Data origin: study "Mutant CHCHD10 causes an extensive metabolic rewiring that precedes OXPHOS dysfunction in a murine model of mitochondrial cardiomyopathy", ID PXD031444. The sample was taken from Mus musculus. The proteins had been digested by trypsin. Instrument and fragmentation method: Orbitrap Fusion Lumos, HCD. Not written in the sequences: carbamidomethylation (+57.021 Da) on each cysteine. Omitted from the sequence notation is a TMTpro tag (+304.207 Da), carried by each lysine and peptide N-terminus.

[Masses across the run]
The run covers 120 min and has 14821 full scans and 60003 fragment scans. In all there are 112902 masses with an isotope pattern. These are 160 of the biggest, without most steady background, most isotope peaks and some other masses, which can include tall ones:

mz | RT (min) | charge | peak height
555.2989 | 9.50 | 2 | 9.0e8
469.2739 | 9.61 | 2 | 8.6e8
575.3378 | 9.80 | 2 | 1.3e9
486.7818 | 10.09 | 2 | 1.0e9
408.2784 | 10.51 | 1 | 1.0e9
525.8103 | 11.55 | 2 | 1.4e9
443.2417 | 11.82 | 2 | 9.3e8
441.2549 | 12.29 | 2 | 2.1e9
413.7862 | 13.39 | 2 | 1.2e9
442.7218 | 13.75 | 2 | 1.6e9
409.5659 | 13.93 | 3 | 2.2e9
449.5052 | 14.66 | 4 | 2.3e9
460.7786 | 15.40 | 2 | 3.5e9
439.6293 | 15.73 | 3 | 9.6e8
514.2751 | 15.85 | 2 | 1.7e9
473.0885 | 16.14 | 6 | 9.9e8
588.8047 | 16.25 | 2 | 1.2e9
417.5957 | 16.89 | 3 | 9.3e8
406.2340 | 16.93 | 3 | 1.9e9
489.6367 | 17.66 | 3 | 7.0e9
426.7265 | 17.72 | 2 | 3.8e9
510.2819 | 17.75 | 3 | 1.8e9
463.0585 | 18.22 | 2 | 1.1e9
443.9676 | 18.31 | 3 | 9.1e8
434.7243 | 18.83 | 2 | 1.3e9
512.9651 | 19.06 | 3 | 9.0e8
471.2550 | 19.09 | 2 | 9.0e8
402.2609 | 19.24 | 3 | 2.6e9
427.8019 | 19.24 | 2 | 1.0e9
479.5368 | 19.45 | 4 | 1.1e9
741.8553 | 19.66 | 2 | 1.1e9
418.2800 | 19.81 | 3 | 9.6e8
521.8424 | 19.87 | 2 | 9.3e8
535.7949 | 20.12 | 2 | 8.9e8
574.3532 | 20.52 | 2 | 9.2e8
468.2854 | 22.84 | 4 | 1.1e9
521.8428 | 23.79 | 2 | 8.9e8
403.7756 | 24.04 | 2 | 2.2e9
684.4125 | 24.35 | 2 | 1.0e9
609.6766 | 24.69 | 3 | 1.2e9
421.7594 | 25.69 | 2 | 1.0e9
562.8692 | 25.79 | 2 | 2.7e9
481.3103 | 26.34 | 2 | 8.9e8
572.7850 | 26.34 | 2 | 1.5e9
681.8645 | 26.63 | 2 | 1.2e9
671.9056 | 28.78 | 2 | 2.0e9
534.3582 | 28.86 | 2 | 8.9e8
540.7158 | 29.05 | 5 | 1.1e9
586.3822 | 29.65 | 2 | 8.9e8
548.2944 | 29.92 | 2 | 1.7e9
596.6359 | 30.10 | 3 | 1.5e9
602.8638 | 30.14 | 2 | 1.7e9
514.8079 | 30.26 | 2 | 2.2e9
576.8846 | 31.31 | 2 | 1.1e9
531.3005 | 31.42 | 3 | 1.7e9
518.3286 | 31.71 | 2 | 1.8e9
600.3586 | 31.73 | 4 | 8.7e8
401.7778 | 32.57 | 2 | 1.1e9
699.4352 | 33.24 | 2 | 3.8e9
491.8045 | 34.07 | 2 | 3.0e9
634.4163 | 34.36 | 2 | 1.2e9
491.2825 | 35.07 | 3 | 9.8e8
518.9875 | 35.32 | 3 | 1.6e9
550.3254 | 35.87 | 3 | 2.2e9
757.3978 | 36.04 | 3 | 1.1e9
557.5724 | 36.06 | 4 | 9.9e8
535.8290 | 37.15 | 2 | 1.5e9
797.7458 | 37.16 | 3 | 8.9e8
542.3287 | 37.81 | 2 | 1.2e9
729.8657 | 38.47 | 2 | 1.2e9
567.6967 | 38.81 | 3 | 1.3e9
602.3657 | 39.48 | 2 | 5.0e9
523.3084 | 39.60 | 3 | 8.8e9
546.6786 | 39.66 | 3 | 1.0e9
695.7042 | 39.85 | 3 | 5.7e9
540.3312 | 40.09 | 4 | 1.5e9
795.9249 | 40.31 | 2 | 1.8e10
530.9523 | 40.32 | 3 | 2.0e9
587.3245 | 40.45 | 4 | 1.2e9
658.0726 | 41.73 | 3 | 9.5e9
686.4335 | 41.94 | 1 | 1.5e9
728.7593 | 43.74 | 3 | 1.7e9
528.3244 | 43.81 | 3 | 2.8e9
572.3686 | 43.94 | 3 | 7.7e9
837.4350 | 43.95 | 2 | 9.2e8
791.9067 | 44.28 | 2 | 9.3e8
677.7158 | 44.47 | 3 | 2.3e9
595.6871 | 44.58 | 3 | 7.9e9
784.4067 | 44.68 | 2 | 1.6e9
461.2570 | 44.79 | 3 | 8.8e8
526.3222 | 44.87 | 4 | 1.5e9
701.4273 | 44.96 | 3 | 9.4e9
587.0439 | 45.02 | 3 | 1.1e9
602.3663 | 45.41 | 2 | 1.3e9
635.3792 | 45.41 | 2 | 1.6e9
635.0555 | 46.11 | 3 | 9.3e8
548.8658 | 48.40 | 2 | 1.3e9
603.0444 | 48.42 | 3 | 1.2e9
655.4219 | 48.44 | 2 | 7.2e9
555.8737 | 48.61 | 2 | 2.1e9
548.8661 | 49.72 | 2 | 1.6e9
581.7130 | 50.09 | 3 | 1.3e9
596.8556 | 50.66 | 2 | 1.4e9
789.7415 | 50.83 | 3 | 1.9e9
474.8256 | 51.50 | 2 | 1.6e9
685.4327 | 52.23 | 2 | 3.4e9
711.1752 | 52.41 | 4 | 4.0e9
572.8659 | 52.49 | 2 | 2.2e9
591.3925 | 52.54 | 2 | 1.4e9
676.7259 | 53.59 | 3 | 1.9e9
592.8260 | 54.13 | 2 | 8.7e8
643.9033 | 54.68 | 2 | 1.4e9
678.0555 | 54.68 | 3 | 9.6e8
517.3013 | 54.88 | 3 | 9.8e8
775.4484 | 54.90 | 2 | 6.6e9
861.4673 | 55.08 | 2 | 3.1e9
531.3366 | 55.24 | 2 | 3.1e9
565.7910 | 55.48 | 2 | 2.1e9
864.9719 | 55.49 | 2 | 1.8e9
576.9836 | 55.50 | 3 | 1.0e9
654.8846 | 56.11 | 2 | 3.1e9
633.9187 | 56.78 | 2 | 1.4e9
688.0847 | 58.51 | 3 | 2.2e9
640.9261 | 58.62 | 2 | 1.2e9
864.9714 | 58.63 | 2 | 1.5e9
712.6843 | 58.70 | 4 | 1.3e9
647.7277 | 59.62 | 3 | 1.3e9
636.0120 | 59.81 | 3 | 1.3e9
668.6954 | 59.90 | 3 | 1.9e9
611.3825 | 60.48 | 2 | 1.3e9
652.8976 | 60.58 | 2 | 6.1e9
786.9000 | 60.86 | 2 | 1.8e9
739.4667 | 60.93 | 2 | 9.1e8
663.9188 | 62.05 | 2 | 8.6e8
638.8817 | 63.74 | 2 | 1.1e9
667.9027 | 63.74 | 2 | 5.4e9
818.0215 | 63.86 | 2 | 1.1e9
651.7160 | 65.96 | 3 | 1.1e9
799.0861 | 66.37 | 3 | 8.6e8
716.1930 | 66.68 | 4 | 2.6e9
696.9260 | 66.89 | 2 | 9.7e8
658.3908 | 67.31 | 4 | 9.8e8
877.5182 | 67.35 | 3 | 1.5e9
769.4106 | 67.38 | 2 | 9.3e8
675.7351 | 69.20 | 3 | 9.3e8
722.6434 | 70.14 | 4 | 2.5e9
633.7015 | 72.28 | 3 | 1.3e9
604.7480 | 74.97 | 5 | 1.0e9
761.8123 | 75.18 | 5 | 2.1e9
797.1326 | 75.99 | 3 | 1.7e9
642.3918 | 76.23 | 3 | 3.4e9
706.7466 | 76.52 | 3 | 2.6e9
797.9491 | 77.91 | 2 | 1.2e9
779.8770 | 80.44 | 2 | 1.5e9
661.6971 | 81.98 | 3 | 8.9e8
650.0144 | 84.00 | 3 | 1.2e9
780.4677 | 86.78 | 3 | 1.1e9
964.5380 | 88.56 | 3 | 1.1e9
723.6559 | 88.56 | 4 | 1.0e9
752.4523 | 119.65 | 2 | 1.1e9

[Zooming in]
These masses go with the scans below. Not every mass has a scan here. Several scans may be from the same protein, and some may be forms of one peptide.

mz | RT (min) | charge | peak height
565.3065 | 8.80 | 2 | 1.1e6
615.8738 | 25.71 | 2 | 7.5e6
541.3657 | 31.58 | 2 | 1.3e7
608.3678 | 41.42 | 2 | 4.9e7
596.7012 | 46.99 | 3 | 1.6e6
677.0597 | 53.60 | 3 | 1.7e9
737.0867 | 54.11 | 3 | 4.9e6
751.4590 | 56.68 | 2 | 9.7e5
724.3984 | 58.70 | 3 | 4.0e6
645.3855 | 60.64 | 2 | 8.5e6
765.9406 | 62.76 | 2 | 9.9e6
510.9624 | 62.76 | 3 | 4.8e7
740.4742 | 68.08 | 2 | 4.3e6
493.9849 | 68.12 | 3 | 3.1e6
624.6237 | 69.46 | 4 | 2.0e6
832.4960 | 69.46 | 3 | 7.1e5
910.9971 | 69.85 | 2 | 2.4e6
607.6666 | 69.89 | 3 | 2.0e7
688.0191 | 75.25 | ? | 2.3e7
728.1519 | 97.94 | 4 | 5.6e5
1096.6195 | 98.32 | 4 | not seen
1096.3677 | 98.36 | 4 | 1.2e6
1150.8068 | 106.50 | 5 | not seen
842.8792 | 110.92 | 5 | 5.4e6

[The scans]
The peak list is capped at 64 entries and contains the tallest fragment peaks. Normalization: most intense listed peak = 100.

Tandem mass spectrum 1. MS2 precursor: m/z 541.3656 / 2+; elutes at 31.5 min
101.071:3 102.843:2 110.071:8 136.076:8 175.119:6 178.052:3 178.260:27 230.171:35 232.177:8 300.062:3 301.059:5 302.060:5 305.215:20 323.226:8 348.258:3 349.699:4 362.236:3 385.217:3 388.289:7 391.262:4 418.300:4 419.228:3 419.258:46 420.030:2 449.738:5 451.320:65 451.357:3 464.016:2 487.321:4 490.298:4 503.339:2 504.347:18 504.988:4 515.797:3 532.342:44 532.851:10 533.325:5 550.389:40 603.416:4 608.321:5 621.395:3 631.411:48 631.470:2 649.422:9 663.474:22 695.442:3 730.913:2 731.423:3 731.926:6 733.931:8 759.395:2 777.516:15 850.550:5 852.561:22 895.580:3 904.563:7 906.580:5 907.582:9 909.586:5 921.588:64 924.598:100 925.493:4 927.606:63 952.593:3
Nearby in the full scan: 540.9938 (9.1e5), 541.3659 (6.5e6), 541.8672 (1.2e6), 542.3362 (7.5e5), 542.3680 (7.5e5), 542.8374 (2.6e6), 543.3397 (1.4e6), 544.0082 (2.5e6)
First choice: unidentified

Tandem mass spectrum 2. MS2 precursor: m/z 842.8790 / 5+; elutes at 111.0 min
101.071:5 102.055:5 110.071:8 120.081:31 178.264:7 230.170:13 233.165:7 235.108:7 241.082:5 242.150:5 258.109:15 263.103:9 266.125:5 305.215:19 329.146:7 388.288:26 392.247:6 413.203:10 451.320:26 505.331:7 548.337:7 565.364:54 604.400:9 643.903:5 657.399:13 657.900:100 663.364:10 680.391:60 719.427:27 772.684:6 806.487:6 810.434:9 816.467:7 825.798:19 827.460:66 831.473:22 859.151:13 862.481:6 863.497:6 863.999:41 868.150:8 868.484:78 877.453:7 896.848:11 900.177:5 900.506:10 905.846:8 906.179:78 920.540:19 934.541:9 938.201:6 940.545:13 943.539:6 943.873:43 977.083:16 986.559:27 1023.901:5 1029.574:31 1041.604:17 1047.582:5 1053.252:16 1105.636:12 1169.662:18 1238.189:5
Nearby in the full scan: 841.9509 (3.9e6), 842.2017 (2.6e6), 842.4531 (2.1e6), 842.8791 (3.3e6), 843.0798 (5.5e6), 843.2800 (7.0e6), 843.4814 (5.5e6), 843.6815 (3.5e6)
First choice: SIVDYKPSLDLLEQQHQLIQEALIFDNK
Assignment confidence: 0.99
Runners-up: none in contention
Protein: Alpha-actinin-4 (Actn4, P57780)
Fragment annotation:
- 451.320: y1
- 565.364: y2
- 680.391: y3
- 827.460: y4
- 940.545: y5
- 392.247: b1
- 505.331: b2
- 604.400: b3
- 719.427: b4
- 657.900: b6^2+
- 806.487: b9^2+
- 863.999: b10^2+
- 920.540: b11^2+
- 977.083: b12^2+
- 1041.604: b13^2+
- 1105.636: b14^2+
- 1169.662: b15^2+
- 1238.189: b16^2+
- 825.798: b16^3+
- 906.179: b18^3+
- 943.873: b19^3+
- 986.559: b20^3+
- 1029.574: b21^3+
- 1053.252: b22^3+
- 548.337: y2-NH3
- 663.364: y3-NH3
- 810.434: y4-NH3
- 235.108: internal FD-CO
- 242.150: internal QL
- 258.109: internal EQ
- 263.103: internal FD
- 266.125: internal QH
- 329.146: internal QEA
- 413.203: internal PSLD
- 101.071: immonium Q
- 102.055: immonium E
- 110.071: immonium H
- 120.081: immonium F
- 305.215: whole tag

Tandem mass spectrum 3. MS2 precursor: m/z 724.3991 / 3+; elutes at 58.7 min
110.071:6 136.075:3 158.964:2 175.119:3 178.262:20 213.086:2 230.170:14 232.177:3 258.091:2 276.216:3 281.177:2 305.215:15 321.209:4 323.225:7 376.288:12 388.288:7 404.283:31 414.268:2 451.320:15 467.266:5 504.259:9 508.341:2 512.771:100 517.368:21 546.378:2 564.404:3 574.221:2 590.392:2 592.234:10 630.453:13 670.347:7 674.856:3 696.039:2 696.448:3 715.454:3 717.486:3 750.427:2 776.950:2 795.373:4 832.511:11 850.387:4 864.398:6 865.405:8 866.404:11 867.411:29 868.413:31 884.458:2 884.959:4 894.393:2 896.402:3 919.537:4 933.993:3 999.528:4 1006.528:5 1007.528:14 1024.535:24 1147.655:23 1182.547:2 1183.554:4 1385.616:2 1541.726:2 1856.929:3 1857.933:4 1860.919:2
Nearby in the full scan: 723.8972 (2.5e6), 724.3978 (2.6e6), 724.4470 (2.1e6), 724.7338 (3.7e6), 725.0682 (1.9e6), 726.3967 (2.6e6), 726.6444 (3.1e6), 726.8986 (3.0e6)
First choice: VLISDSLDPCCRK
Assignment confidence: 0.99
Runners-up: none in contention
Protein: D-3-phosphoglycerate dehydrogenase (Phgdh, Q61753)
Fragment annotation:
- 451.320: y1
- 1024.535: y5
- 512.771: y5^2+
- 670.347: y8^2+
- 1541.726: y10
- 884.458: y12^2+
- 404.283: b1
- 517.368: b2
- 630.453: b3
- 717.486: b4
- 832.511: b5
- 919.537: b6
- 1147.655: b8
- 590.392: y2-NH3
- 750.427: y3-NH3
- 504.259: y5-NH3^2+
- 376.288: a1
- 213.086: internal DP
- 258.091: internal PC
- 574.221: internal PCCR
- 305.215: whole tag
- 884.959: y12^2+ isotope

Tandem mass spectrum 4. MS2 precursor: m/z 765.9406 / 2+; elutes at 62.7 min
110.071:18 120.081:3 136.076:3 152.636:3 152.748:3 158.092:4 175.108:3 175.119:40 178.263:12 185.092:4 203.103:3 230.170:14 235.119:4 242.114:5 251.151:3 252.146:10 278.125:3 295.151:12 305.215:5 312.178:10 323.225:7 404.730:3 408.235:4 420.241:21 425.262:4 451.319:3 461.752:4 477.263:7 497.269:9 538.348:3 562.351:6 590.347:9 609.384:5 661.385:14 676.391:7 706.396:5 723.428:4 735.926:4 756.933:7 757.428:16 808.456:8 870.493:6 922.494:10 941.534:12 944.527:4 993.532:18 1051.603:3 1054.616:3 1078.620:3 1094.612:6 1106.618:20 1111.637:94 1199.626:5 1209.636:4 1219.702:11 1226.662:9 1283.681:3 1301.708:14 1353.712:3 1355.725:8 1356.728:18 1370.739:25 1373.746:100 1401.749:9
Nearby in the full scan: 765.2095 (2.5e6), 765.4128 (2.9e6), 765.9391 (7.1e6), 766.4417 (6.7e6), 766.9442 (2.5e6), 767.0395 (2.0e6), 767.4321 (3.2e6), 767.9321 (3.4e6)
First choice: DGLAFNALIHR
Assignment confidence: 0.99
Runners-up: none in contention
Protein: Alpha-actinin-4 (Actn4, P57780)
Fragment annotation:
- 175.119: y1
- 312.178: y2
- 425.262: y3
- 538.348: y4
- 609.384: y5
- 723.428: y6
- 870.493: y7
- 941.534: y8
- 1054.616: y9
- 1111.637: y10
- 420.241: b1
- 477.263: b2
- 590.347: b3
- 661.385: b4
- 808.456: b5
- 922.494: b6
- 993.532: b7
- 1106.618: b8
- 1219.702: b9
- 158.092: y1-NH3
- 295.151: y2-NH3
- 408.235: y3-NH3
- 706.396: y6-NH3
- 1094.612: y10-NH3
- 562.351: a3
- 1078.620: a8
- 756.933: p-H2O^2+
- 757.428: p-NH3^2+
- 251.151: internal IH
- 110.071: immonium H
- 120.081: immonium F
- 305.215: whole tag

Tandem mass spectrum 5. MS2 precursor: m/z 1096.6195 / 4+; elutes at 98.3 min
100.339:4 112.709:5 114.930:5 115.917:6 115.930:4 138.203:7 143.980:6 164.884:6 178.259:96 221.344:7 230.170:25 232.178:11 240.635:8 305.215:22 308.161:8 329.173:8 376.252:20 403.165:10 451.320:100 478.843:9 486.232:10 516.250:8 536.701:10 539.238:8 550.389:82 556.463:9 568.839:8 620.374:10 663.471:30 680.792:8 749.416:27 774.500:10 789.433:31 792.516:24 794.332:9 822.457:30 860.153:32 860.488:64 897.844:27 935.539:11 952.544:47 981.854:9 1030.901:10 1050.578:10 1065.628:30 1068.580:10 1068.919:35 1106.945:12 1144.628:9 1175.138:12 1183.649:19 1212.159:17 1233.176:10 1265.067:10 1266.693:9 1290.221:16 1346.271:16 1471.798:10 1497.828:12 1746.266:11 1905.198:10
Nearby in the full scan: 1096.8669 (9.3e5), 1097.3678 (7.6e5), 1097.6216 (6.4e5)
First choice: AIMGSGKEDYTGKDVLILGGGDGGILCEIVK isolated at M+1
Assignment confidence: 0.99
Runners-up: none in contention
Protein: Spermine synthase (Sms, P97355)
Fragment annotation:
- 451.320: y1
- 550.389: y2
- 663.471: y3
- 792.516: y4
- 952.544: y5
- 1065.628: y6
- 376.252: b1
- 620.374: b3
- 1497.828: b9
- 749.416: b9^2+
- 1183.649: b14^2+
- 789.433: b14^3+
- 1233.176: b15^2+
- 822.457: b15^3+
- 860.153: b16^3+
- 1346.271: b17^2+
- 897.844: b17^3+
- 935.539: b18^3+
- 1030.901: b22^3+
- 1068.919: b24^3+
- 774.500: y4-H2O
- 1175.138: b14-NH3^2+
- 403.165: internal LCE
- 516.250: internal ILCE
- 305.215: whole tag
- 860.488: b16^3+ isotope

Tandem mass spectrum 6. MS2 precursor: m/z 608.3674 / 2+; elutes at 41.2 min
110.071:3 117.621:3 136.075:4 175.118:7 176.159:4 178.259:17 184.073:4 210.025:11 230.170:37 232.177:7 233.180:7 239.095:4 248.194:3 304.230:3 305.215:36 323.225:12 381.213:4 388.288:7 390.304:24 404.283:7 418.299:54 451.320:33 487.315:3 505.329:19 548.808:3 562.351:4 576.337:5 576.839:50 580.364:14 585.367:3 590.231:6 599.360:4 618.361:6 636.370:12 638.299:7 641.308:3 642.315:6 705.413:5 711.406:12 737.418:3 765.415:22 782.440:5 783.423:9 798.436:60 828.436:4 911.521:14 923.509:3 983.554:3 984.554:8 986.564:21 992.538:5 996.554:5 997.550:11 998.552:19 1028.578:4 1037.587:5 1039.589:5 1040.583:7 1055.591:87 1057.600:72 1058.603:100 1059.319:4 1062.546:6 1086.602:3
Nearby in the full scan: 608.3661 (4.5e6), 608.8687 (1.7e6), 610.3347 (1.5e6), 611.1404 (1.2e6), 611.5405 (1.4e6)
First choice: no reliable match

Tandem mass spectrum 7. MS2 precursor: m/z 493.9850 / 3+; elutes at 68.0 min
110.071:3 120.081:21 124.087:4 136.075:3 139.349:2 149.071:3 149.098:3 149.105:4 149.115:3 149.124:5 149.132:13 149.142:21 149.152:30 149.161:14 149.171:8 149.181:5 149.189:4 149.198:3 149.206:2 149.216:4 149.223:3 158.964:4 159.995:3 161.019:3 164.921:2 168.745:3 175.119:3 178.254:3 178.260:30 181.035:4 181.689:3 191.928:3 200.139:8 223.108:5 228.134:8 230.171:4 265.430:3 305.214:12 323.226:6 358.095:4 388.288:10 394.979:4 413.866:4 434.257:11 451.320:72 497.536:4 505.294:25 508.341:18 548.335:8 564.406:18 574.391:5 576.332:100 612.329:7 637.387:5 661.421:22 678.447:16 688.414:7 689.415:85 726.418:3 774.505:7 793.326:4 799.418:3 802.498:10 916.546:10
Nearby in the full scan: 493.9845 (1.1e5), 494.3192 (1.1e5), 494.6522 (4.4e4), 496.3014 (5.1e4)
First choice: EAALLNLK
Assignment confidence: 0.99
Runners-up: none in contention
Protein: Large ribosomal subunit protein mL44 (Mrpl44, Q9CY73)
Fragment annotation:
- 451.320: y1
- 564.406: y2
- 678.447: y3
- 434.257: b1
- 505.294: b2
- 576.332: b3
- 689.415: b4
- 802.498: b5
- 916.546: b6
- 661.421: y3-NH3
- 774.505: y4-NH3
- 548.335: a3
- 200.139: internal LN-CO
- 228.134: internal LN
- 305.214: whole tag

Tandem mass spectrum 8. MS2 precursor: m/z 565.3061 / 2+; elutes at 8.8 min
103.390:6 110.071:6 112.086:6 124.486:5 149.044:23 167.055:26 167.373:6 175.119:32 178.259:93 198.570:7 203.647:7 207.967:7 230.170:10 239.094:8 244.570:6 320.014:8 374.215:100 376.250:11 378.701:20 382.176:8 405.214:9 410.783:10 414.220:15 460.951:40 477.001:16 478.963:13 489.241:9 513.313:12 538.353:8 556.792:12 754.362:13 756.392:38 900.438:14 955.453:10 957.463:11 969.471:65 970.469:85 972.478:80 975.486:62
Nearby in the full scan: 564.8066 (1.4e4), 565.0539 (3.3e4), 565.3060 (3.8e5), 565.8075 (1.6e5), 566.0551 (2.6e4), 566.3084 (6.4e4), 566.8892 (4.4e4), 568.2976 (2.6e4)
First choice: AHQDAQR
Assignment confidence: 0.99
Runners-up: none in contention
Protein: Junction plakoglobin (Jup, Q02257)
Fragment annotation:
- 175.119: y1
- 374.215: y3
- 489.241: y4
- 754.362: y6
- 376.250: b1
- 513.313: b2
- 756.392: b4
- 378.701: b4^2+
- 414.220: b5^2+
- 405.214: b5-H2O^2+
- 556.792: p-NH3^2+
- 110.071: immonium H
- 112.086: immonium R-NH3

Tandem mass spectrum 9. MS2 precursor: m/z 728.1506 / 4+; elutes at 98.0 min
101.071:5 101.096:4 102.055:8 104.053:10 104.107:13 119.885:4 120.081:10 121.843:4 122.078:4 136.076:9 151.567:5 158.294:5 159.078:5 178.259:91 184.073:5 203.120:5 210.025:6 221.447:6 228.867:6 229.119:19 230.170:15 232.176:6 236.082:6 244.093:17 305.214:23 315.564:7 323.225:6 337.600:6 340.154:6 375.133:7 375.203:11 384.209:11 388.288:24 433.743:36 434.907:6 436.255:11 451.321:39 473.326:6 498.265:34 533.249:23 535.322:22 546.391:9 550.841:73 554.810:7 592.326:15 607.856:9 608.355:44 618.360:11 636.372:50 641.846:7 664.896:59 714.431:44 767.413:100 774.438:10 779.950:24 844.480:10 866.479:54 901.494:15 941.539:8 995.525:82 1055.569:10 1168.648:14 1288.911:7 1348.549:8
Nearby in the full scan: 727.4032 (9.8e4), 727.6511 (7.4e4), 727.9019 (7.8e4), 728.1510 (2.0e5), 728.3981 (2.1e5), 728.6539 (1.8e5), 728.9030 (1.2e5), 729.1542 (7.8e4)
First choice: MVTMVEIDQMVIDGCKK
Assignment confidence: 0.99
Runners-up: none in contention
Protein: Spermine synthase (Sms, P97355)
Fragment annotation:
- 451.321: y1
- 550.841: y4^2+
- 608.355: y5^2+
- 664.896: y6^2+
- 714.431: y7^2+
- 779.950: y8^2+
- 901.494: y10^2+
- 436.255: b1
- 535.322: b2
- 636.372: b3
- 767.413: b4
- 866.479: b5
- 995.525: b6
- 618.360: b3-H2O
- 229.119: internal VE
- 244.093: internal DQ
- 375.133: internal DQM
- 101.071: immonium Q
- 102.055: immonium E
- 104.053: immonium M
- 305.214: whole tag

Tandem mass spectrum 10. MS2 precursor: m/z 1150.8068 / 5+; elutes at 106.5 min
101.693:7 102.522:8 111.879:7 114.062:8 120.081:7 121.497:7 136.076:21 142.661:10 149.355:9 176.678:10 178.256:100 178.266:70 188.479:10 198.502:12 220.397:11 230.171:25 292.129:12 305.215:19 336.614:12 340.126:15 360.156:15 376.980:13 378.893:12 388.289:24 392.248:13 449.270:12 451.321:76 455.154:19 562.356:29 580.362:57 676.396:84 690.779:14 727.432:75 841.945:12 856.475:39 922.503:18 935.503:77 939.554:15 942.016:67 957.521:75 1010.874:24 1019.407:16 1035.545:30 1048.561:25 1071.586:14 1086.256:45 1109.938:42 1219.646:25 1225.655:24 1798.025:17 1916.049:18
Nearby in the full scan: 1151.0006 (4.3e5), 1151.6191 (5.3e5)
First choice: SGINPFDSQEAKPYKNDPEILAMTNLVSAYQNNDITEFEK isolated at M+2
Assignment confidence: 0.60
Runners-up: SGINPFDSQEAKPYKNDPEILAMTN[+0.9840]LVSAYQNNDITEFEK isolated at M+1, 0.05; SGINPFDSQEAKPYKN[+0.9840]DPEILAMTNLVSAYQNNDITEFEK isolated at M+1, 0.05; SGINPFDSQEAKPYKNDPEILAMTNLVSAYQNN[+0.9840]DITEFEK isolated at M+1, 0.05
The 1 Da shift has two readings: isotope or deamidation.
Protein: COP9 signalosome complex subunit 2 (Cops2, P61202), if the peptide is right
Fragment annotation for the leading candidate:
- 451.321: y1
- 580.362: y2
- 727.432: y3
- 856.475: y4
- 957.521: y5
- 392.248: b1
- 449.270: b2
- 562.356: b3
- 676.396: b4
- 1035.545: b7
- 942.016: b12^2+
- 935.503: b17^3+
- 1010.874: b19^3+
- 1048.561: b20^3+
- 1086.256: b21^3+
- 1109.938: b22^3+
- 292.129: internal YQ
- 360.156: internal PFD
- 120.081: immonium F
- 136.076: immonium Y
- 305.215: whole tag

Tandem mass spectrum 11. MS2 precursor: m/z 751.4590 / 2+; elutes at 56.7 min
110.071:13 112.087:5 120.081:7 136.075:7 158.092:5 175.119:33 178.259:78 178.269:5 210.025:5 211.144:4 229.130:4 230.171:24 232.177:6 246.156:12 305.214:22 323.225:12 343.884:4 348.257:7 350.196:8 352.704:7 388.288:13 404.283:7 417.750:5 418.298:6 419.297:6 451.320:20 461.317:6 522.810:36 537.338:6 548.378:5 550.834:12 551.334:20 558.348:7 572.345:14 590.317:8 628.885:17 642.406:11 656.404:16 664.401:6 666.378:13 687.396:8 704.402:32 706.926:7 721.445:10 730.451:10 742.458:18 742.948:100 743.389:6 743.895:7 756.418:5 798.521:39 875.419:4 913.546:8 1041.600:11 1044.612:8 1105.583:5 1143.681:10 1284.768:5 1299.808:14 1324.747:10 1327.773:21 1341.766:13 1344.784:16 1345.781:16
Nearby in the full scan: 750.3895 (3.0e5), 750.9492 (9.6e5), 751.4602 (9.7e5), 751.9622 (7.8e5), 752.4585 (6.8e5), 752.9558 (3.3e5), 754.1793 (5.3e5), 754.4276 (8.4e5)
First choice: RQDLLNVLAR
Assignment confidence: 0.99
Runners-up: none in contention
Protein: PAT complex subunit CCDC47 (Ccdc47, Q9D024)
Fragment annotation:
- 175.119: y1
- 246.156: y2
- 798.521: y7
- 913.546: y8
- 1041.600: y9
- 461.317: b1
- 704.402: b3
- 1044.612: b6
- 522.810: b6^2+
- 1143.681: b7
- 628.885: b8^2+
- 664.401: b9^2+
- 158.092: y1-NH3
- 229.130: y2-NH3
- 742.458: p-H2O^2+
- 742.948: p-NH3^2+
- 112.087: immonium R-NH3
- 305.214: whole tag

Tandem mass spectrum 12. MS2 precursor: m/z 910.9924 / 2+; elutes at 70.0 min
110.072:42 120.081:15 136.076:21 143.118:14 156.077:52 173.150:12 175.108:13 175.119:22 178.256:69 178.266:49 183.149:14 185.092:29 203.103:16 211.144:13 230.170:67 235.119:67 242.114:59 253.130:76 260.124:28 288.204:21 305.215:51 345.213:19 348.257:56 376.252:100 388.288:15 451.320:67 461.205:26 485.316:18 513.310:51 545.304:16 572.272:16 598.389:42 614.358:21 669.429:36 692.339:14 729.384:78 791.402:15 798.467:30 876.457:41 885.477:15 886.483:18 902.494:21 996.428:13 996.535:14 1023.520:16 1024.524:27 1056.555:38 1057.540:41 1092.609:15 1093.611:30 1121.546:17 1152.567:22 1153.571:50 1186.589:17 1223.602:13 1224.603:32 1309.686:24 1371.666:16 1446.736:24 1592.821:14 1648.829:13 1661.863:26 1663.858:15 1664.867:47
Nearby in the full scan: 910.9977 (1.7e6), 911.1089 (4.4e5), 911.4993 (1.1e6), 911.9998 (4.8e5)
First choice: AHTDFFEAFK
Assignment confidence: 0.99
Runners-up: none in contention
Protein: COP9 signalosome complex subunit 2 (Cops2, P61202)
Fragment annotation:
- 451.320: y1
- 598.389: y2
- 669.429: y3
- 798.467: y4
- 1092.609: y6
- 376.252: b1
- 513.310: b2
- 614.358: b3
- 729.384: b4
- 876.457: b5
- 1023.520: b6
- 1152.567: b7
- 1223.602: b8
- 348.257: a1
- 485.316: a2
- 110.072: immonium H
- 120.081: immonium F
- 305.215: whole tag

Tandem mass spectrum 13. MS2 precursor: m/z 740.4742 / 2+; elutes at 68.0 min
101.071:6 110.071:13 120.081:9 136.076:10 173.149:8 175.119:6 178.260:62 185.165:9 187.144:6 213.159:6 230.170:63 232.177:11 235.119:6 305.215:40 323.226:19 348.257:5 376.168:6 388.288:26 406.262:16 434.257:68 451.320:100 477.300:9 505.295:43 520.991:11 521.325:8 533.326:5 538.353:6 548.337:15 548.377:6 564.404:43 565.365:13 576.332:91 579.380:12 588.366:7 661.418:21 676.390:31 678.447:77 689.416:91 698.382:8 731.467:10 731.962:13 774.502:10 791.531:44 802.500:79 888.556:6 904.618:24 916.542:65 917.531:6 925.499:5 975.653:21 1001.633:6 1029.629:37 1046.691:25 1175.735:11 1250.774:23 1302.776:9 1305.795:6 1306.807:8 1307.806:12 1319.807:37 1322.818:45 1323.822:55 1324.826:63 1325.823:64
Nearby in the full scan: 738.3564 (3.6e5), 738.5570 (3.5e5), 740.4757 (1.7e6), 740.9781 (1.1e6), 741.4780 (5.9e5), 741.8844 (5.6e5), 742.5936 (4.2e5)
Same neutral mass as scan 7, at another charge and at about the same time. Recurring here: scan 7's b2, b3, b4, b5, b6, y1, y2 and y3.
First choice: EAALLNLK
Assignment confidence: 0.99
Runners-up: none in contention
Protein: Large ribosomal subunit protein mL44 (Mrpl44, Q9CY73)
Fragment annotation:
- 451.320: y1
- 564.404: y2
- 678.447: y3
- 791.531: y4
- 904.618: y5
- 975.653: y6
- 1046.691: y7
- 434.257: b1
- 505.295: b2
- 576.332: b3
- 689.416: b4
- 802.500: b5
- 916.542: b6
- 1029.629: b7
- 661.418: y3-NH3
- 774.502: y4-NH3
- 406.262: a1
- 477.300: a2
- 548.337: a3
- 1001.633: a7
- 731.467: p-H2O^2+
- 731.962: p-NH3^2+
- 305.215: whole tag

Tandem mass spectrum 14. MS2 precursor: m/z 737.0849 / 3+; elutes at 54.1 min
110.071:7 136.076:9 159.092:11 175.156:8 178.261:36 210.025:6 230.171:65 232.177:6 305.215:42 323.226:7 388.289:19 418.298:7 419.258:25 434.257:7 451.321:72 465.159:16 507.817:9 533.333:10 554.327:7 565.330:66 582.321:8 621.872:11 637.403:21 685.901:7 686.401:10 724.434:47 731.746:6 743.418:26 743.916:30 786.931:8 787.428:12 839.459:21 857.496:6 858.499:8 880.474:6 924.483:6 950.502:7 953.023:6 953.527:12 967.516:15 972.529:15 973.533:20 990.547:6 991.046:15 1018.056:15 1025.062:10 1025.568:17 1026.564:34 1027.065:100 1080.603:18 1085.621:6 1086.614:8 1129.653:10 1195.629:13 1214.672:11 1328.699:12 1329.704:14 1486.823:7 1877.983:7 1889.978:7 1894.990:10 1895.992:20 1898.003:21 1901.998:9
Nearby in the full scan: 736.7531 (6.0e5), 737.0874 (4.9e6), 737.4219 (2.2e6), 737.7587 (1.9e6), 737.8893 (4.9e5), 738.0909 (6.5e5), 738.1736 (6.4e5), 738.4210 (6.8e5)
First choice: NYKDIQDSWK
Assignment confidence: 0.99
Runners-up: none in contention
Protein: Alpha-N-acetylgalactosaminidase (Naga, Q9QWR8)
Fragment annotation:
- 451.321: y1
- 637.403: y2
- 724.434: y3
- 839.459: y4
- 967.516: y5
- 1080.603: y6
- 1195.629: y7
- 419.258: b1
- 582.321: b2
- 507.817: b3^2+
- 1129.653: b4
- 565.330: b4^2+
- 621.872: b5^2+
- 685.901: b6^2+
- 743.418: b7^2+
- 786.931: b8^2+
- 554.327: a2
- 136.076: immonium Y
- 159.092: immonium W
- 305.215: whole tag
- 686.401: b6^2+ isotope
- 743.916: b7^2+ isotope
- 787.428: b8^2+ isotope

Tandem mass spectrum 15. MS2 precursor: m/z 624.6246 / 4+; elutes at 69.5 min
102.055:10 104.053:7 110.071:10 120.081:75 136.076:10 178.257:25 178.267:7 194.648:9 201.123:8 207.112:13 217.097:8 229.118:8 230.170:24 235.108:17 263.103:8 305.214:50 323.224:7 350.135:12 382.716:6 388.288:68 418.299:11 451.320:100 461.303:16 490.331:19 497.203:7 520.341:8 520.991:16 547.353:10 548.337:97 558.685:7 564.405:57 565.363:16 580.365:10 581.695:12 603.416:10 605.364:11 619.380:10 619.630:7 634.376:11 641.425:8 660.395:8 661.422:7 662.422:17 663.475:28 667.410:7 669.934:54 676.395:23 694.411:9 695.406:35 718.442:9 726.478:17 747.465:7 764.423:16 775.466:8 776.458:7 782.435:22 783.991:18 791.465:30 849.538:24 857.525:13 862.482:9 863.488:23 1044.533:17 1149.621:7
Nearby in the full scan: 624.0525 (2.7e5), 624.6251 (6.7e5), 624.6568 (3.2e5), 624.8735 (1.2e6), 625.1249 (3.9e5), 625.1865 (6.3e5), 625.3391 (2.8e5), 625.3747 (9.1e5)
First choice: GNNIDPEAVKGEVLK
Assignment confidence: 0.85
Runners-up: none in contention
Protein: Hepatocyte growth factor receptor (Met, P16056)
Fragment annotation:
- 451.320: y1
- 564.405: y2
- 663.475: y3
- 849.538: y5
- 641.425: y6^2+
- 726.478: y8^2+
- 1044.533: b7
- 603.416: internal AVK
- 619.380: internal KGE
- 718.442: internal VKGE
- 102.055: immonium E
- 305.214: whole tag

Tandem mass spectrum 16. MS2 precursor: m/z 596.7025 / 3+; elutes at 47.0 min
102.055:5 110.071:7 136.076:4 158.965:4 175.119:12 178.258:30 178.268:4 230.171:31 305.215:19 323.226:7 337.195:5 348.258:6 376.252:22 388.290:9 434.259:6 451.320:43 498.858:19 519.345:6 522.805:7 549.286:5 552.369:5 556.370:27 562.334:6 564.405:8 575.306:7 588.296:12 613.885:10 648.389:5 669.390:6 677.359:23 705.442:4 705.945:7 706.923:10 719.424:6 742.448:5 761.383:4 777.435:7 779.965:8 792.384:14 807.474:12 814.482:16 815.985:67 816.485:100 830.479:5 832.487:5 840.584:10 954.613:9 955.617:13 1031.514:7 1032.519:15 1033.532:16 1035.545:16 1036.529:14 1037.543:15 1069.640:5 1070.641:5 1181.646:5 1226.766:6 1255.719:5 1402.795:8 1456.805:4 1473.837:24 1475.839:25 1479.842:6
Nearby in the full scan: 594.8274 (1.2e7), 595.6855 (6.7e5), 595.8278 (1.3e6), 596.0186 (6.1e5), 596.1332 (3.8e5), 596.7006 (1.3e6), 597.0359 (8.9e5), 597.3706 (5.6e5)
First choice: AWN[+0.9840]DIKK
Assignment confidence: 0.98
Runners-up: none in contention
Protein: Large ribosomal subunit protein uL4 (Rpl4, Q9D8E6)
Fragment annotation:
- 451.320: y1
- 498.858: y3^2+
- 556.370: y4^2+
- 1226.766: y5
- 613.885: y5^2+
- 706.923: y6^2+
- 376.252: b1
- 562.334: b2
- 677.359: b3
- 792.384: b4
- 669.390: b6^2+
- 348.258: a1
- 305.215: whole tag

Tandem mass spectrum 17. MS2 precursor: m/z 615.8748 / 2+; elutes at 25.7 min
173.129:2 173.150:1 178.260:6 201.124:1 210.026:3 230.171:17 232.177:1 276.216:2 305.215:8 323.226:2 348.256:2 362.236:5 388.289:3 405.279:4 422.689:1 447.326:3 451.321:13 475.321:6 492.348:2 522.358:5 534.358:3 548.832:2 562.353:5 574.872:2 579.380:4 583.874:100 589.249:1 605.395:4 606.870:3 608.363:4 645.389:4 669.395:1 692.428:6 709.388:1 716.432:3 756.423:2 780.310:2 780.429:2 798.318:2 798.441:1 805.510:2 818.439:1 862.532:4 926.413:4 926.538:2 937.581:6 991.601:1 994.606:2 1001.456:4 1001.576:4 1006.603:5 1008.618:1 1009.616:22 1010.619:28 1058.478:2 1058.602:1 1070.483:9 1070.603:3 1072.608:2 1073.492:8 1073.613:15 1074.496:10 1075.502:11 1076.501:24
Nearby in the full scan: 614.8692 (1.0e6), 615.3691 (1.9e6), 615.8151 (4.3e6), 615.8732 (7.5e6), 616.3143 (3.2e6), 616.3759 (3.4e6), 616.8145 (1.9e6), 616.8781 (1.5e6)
First choice: no confident match

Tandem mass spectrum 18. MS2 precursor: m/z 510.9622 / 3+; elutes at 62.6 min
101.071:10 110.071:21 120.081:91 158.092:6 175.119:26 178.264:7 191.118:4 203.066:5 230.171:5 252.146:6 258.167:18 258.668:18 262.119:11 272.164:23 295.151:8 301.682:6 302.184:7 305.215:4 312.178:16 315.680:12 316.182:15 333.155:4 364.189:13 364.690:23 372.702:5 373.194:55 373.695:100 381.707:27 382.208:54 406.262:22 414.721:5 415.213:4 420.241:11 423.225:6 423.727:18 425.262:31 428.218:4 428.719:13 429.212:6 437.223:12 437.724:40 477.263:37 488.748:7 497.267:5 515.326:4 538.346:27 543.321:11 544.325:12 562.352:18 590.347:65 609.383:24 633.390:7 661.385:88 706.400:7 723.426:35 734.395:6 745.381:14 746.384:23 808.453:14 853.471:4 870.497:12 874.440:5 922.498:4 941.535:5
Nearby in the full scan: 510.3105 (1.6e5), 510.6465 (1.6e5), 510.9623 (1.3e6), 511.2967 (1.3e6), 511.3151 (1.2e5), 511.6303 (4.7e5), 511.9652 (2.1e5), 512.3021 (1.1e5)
Same neutral mass as scan 4, in a different charge state and at about the same time. Shared peaks include scan 4's y1, y2, y3, y4, y5, y6, y7 and y8.
First choice: DGLAFNALIHR
Assignment confidence: 0.99
Runners-up: none in contention
Protein: Alpha-actinin-4 (Actn4, P57780)
Fragment annotation:
- 175.119: y1
- 312.178: y2
- 425.262: y3
- 538.346: y4
- 609.383: y5
- 723.426: y6
- 870.497: y7
- 941.535: y8
- 420.241: b1
- 477.263: b2
- 590.347: b3
- 661.385: b4
- 808.453: b5
- 922.498: b6
- 158.092: y1-NH3
- 295.151: y2-NH3
- 706.400: y6-NH3
- 853.471: y7-NH3
- 562.352: a3
- 633.390: a4
- 262.119: internal FN
- 333.155: internal AFN
- 110.071: immonium H
- 120.081: immonium F
- 305.215: whole tag

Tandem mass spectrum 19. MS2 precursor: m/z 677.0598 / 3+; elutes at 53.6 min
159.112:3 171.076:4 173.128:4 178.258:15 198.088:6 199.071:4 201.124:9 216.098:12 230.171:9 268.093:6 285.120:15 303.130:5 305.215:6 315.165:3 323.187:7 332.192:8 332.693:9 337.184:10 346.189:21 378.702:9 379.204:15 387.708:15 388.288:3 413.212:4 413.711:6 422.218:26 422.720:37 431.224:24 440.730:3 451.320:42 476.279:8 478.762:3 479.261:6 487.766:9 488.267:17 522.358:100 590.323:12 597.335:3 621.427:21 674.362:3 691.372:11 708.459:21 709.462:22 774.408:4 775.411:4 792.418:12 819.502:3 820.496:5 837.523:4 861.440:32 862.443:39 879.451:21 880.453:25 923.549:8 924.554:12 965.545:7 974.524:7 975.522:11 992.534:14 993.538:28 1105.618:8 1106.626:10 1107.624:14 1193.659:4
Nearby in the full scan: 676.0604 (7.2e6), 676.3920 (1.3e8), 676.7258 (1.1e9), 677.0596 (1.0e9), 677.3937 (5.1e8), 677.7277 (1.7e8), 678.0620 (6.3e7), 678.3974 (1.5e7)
First choice: GNNTTSLLSQSVAK isolated at M+1
Assignment confidence: 0.90
Runners-up: none in contention
Protein: Cytochrome b-c1 complex subunit 2, mitochondrial (Uqcrc2, Q9DB77)
Fragment annotation:
- 451.320: y1
- 522.358: y2
- 621.427: y3
- 708.459: y4
- 923.549: y6
- 476.279: b2
- 590.323: b3
- 691.372: b4
- 792.418: b5
- 879.451: b6
- 992.534: b7
- 1105.618: b8
- 774.408: b5-H2O
- 861.440: b6-H2O
- 974.524: b7-H2O
- 285.120: internal SQS-H2O
- 303.130: internal SQS
- 315.165: internal QSV
- 305.215: whole tag
- 709.462: y4 isotope
- 775.411: b5-H2O isotope
- 862.443: b6-H2O isotope
- 880.453: b6 isotope
- 924.554: y6 isotope
- 975.522: b7-H2O isotope
- 993.538: b7 isotope
- 1106.626: b8 isotope
- 1107.624: b8 2nd isotope

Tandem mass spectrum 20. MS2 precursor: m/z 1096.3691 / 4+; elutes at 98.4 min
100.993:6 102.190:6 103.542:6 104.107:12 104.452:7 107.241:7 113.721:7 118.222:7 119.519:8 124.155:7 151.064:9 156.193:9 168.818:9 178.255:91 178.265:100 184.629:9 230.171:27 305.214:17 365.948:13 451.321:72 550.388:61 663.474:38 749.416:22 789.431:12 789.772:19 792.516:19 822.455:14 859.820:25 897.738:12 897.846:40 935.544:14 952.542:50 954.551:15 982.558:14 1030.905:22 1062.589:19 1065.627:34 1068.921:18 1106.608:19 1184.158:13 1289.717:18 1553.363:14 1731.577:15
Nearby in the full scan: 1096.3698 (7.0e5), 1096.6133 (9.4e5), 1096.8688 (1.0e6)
First choice: AIMGSGKEDYTGKDVLILGGGDGGILCEIVK
Assignment confidence: 0.99
Runners-up: none in contention
Protein: Spermine synthase (Sms, P97355)
Fragment annotation:
- 451.321: y1
- 550.388: y2
- 663.474: y3
- 792.516: y4
- 952.542: y5
- 1065.627: y6
- 749.416: b9^2+
- 789.431: b14^3+
- 822.455: b15^3+
- 1289.717: b16^2+
- 897.846: b17^3+
- 935.544: b18^3+
- 954.551: b19^3+
- 1030.905: b22^3+
- 1068.921: b24^3+
- 1106.608: b25^3+
- 305.214: whole tag
- 789.772: b14^3+ isotope

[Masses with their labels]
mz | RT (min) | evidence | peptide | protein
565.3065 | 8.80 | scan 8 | AHQDAQR | Jup
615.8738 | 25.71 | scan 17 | unassigned | -
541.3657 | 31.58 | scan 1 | unassigned | -
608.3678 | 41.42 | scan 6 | unassigned | -
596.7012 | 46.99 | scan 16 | AWN[+0.9840]DIKK | Rpl4
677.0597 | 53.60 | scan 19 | GNNTTSLLSQSVAK isolated at M+1 | Uqcrc2
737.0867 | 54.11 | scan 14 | NYKDIQDSWK | Naga
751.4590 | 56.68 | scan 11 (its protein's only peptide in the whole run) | RQDLLNVLAR | Ccdc47 (rests on one peptide)
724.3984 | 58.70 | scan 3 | VLISDSLDPCCRK | Phgdh
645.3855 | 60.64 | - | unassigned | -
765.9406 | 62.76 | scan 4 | DGLAFNALIHR | Actn4
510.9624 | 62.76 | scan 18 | DGLAFNALIHR | Actn4
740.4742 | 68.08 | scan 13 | EAALLNLK | Mrpl44
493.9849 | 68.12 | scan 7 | EAALLNLK | Mrpl44
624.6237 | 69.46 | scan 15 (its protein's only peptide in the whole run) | GNNIDPEAVKGEVLK | Met (rests on one peptide)
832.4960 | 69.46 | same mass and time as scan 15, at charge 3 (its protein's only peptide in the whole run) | GNNIDPEAVKGEVLK | Met (rests on one peptide)
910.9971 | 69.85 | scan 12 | AHTDFFEAFK | Cops2
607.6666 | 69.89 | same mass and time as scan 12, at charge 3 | AHTDFFEAFK | Cops2
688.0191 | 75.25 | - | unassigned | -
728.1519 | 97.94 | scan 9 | MVTMVEIDQMVIDGCKK | Sms
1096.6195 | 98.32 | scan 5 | AIMGSGKEDYTGKDVLILGGGDGGILCEIVK isolated at M+1 | Sms
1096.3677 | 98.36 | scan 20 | AIMGSGKEDYTGKDVLILGGGDGGILCEIVK | Sms
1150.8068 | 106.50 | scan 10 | SGINPFDSQEAKPYKNDPEILAMTNLVSAYQNNDITEFEK isolated at M+2 (uncertain) | Cops2, if the peptide is right
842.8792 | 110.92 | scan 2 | SIVDYKPSLDLLEQQHQLIQEALIFDNK | Actn4

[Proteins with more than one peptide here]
- Scans 2, 4 and 18: 2 peptides of Alpha-actinin-4 (Actn4, P57780). These scans cover residues 195-205 and 697-724 of its 912 residues.
- Scans 5, 9 and 20: 2 peptides of Spermine synthase (Sms, P97355). These scans cover residues 180-210 and 215-231 of its 366 residues.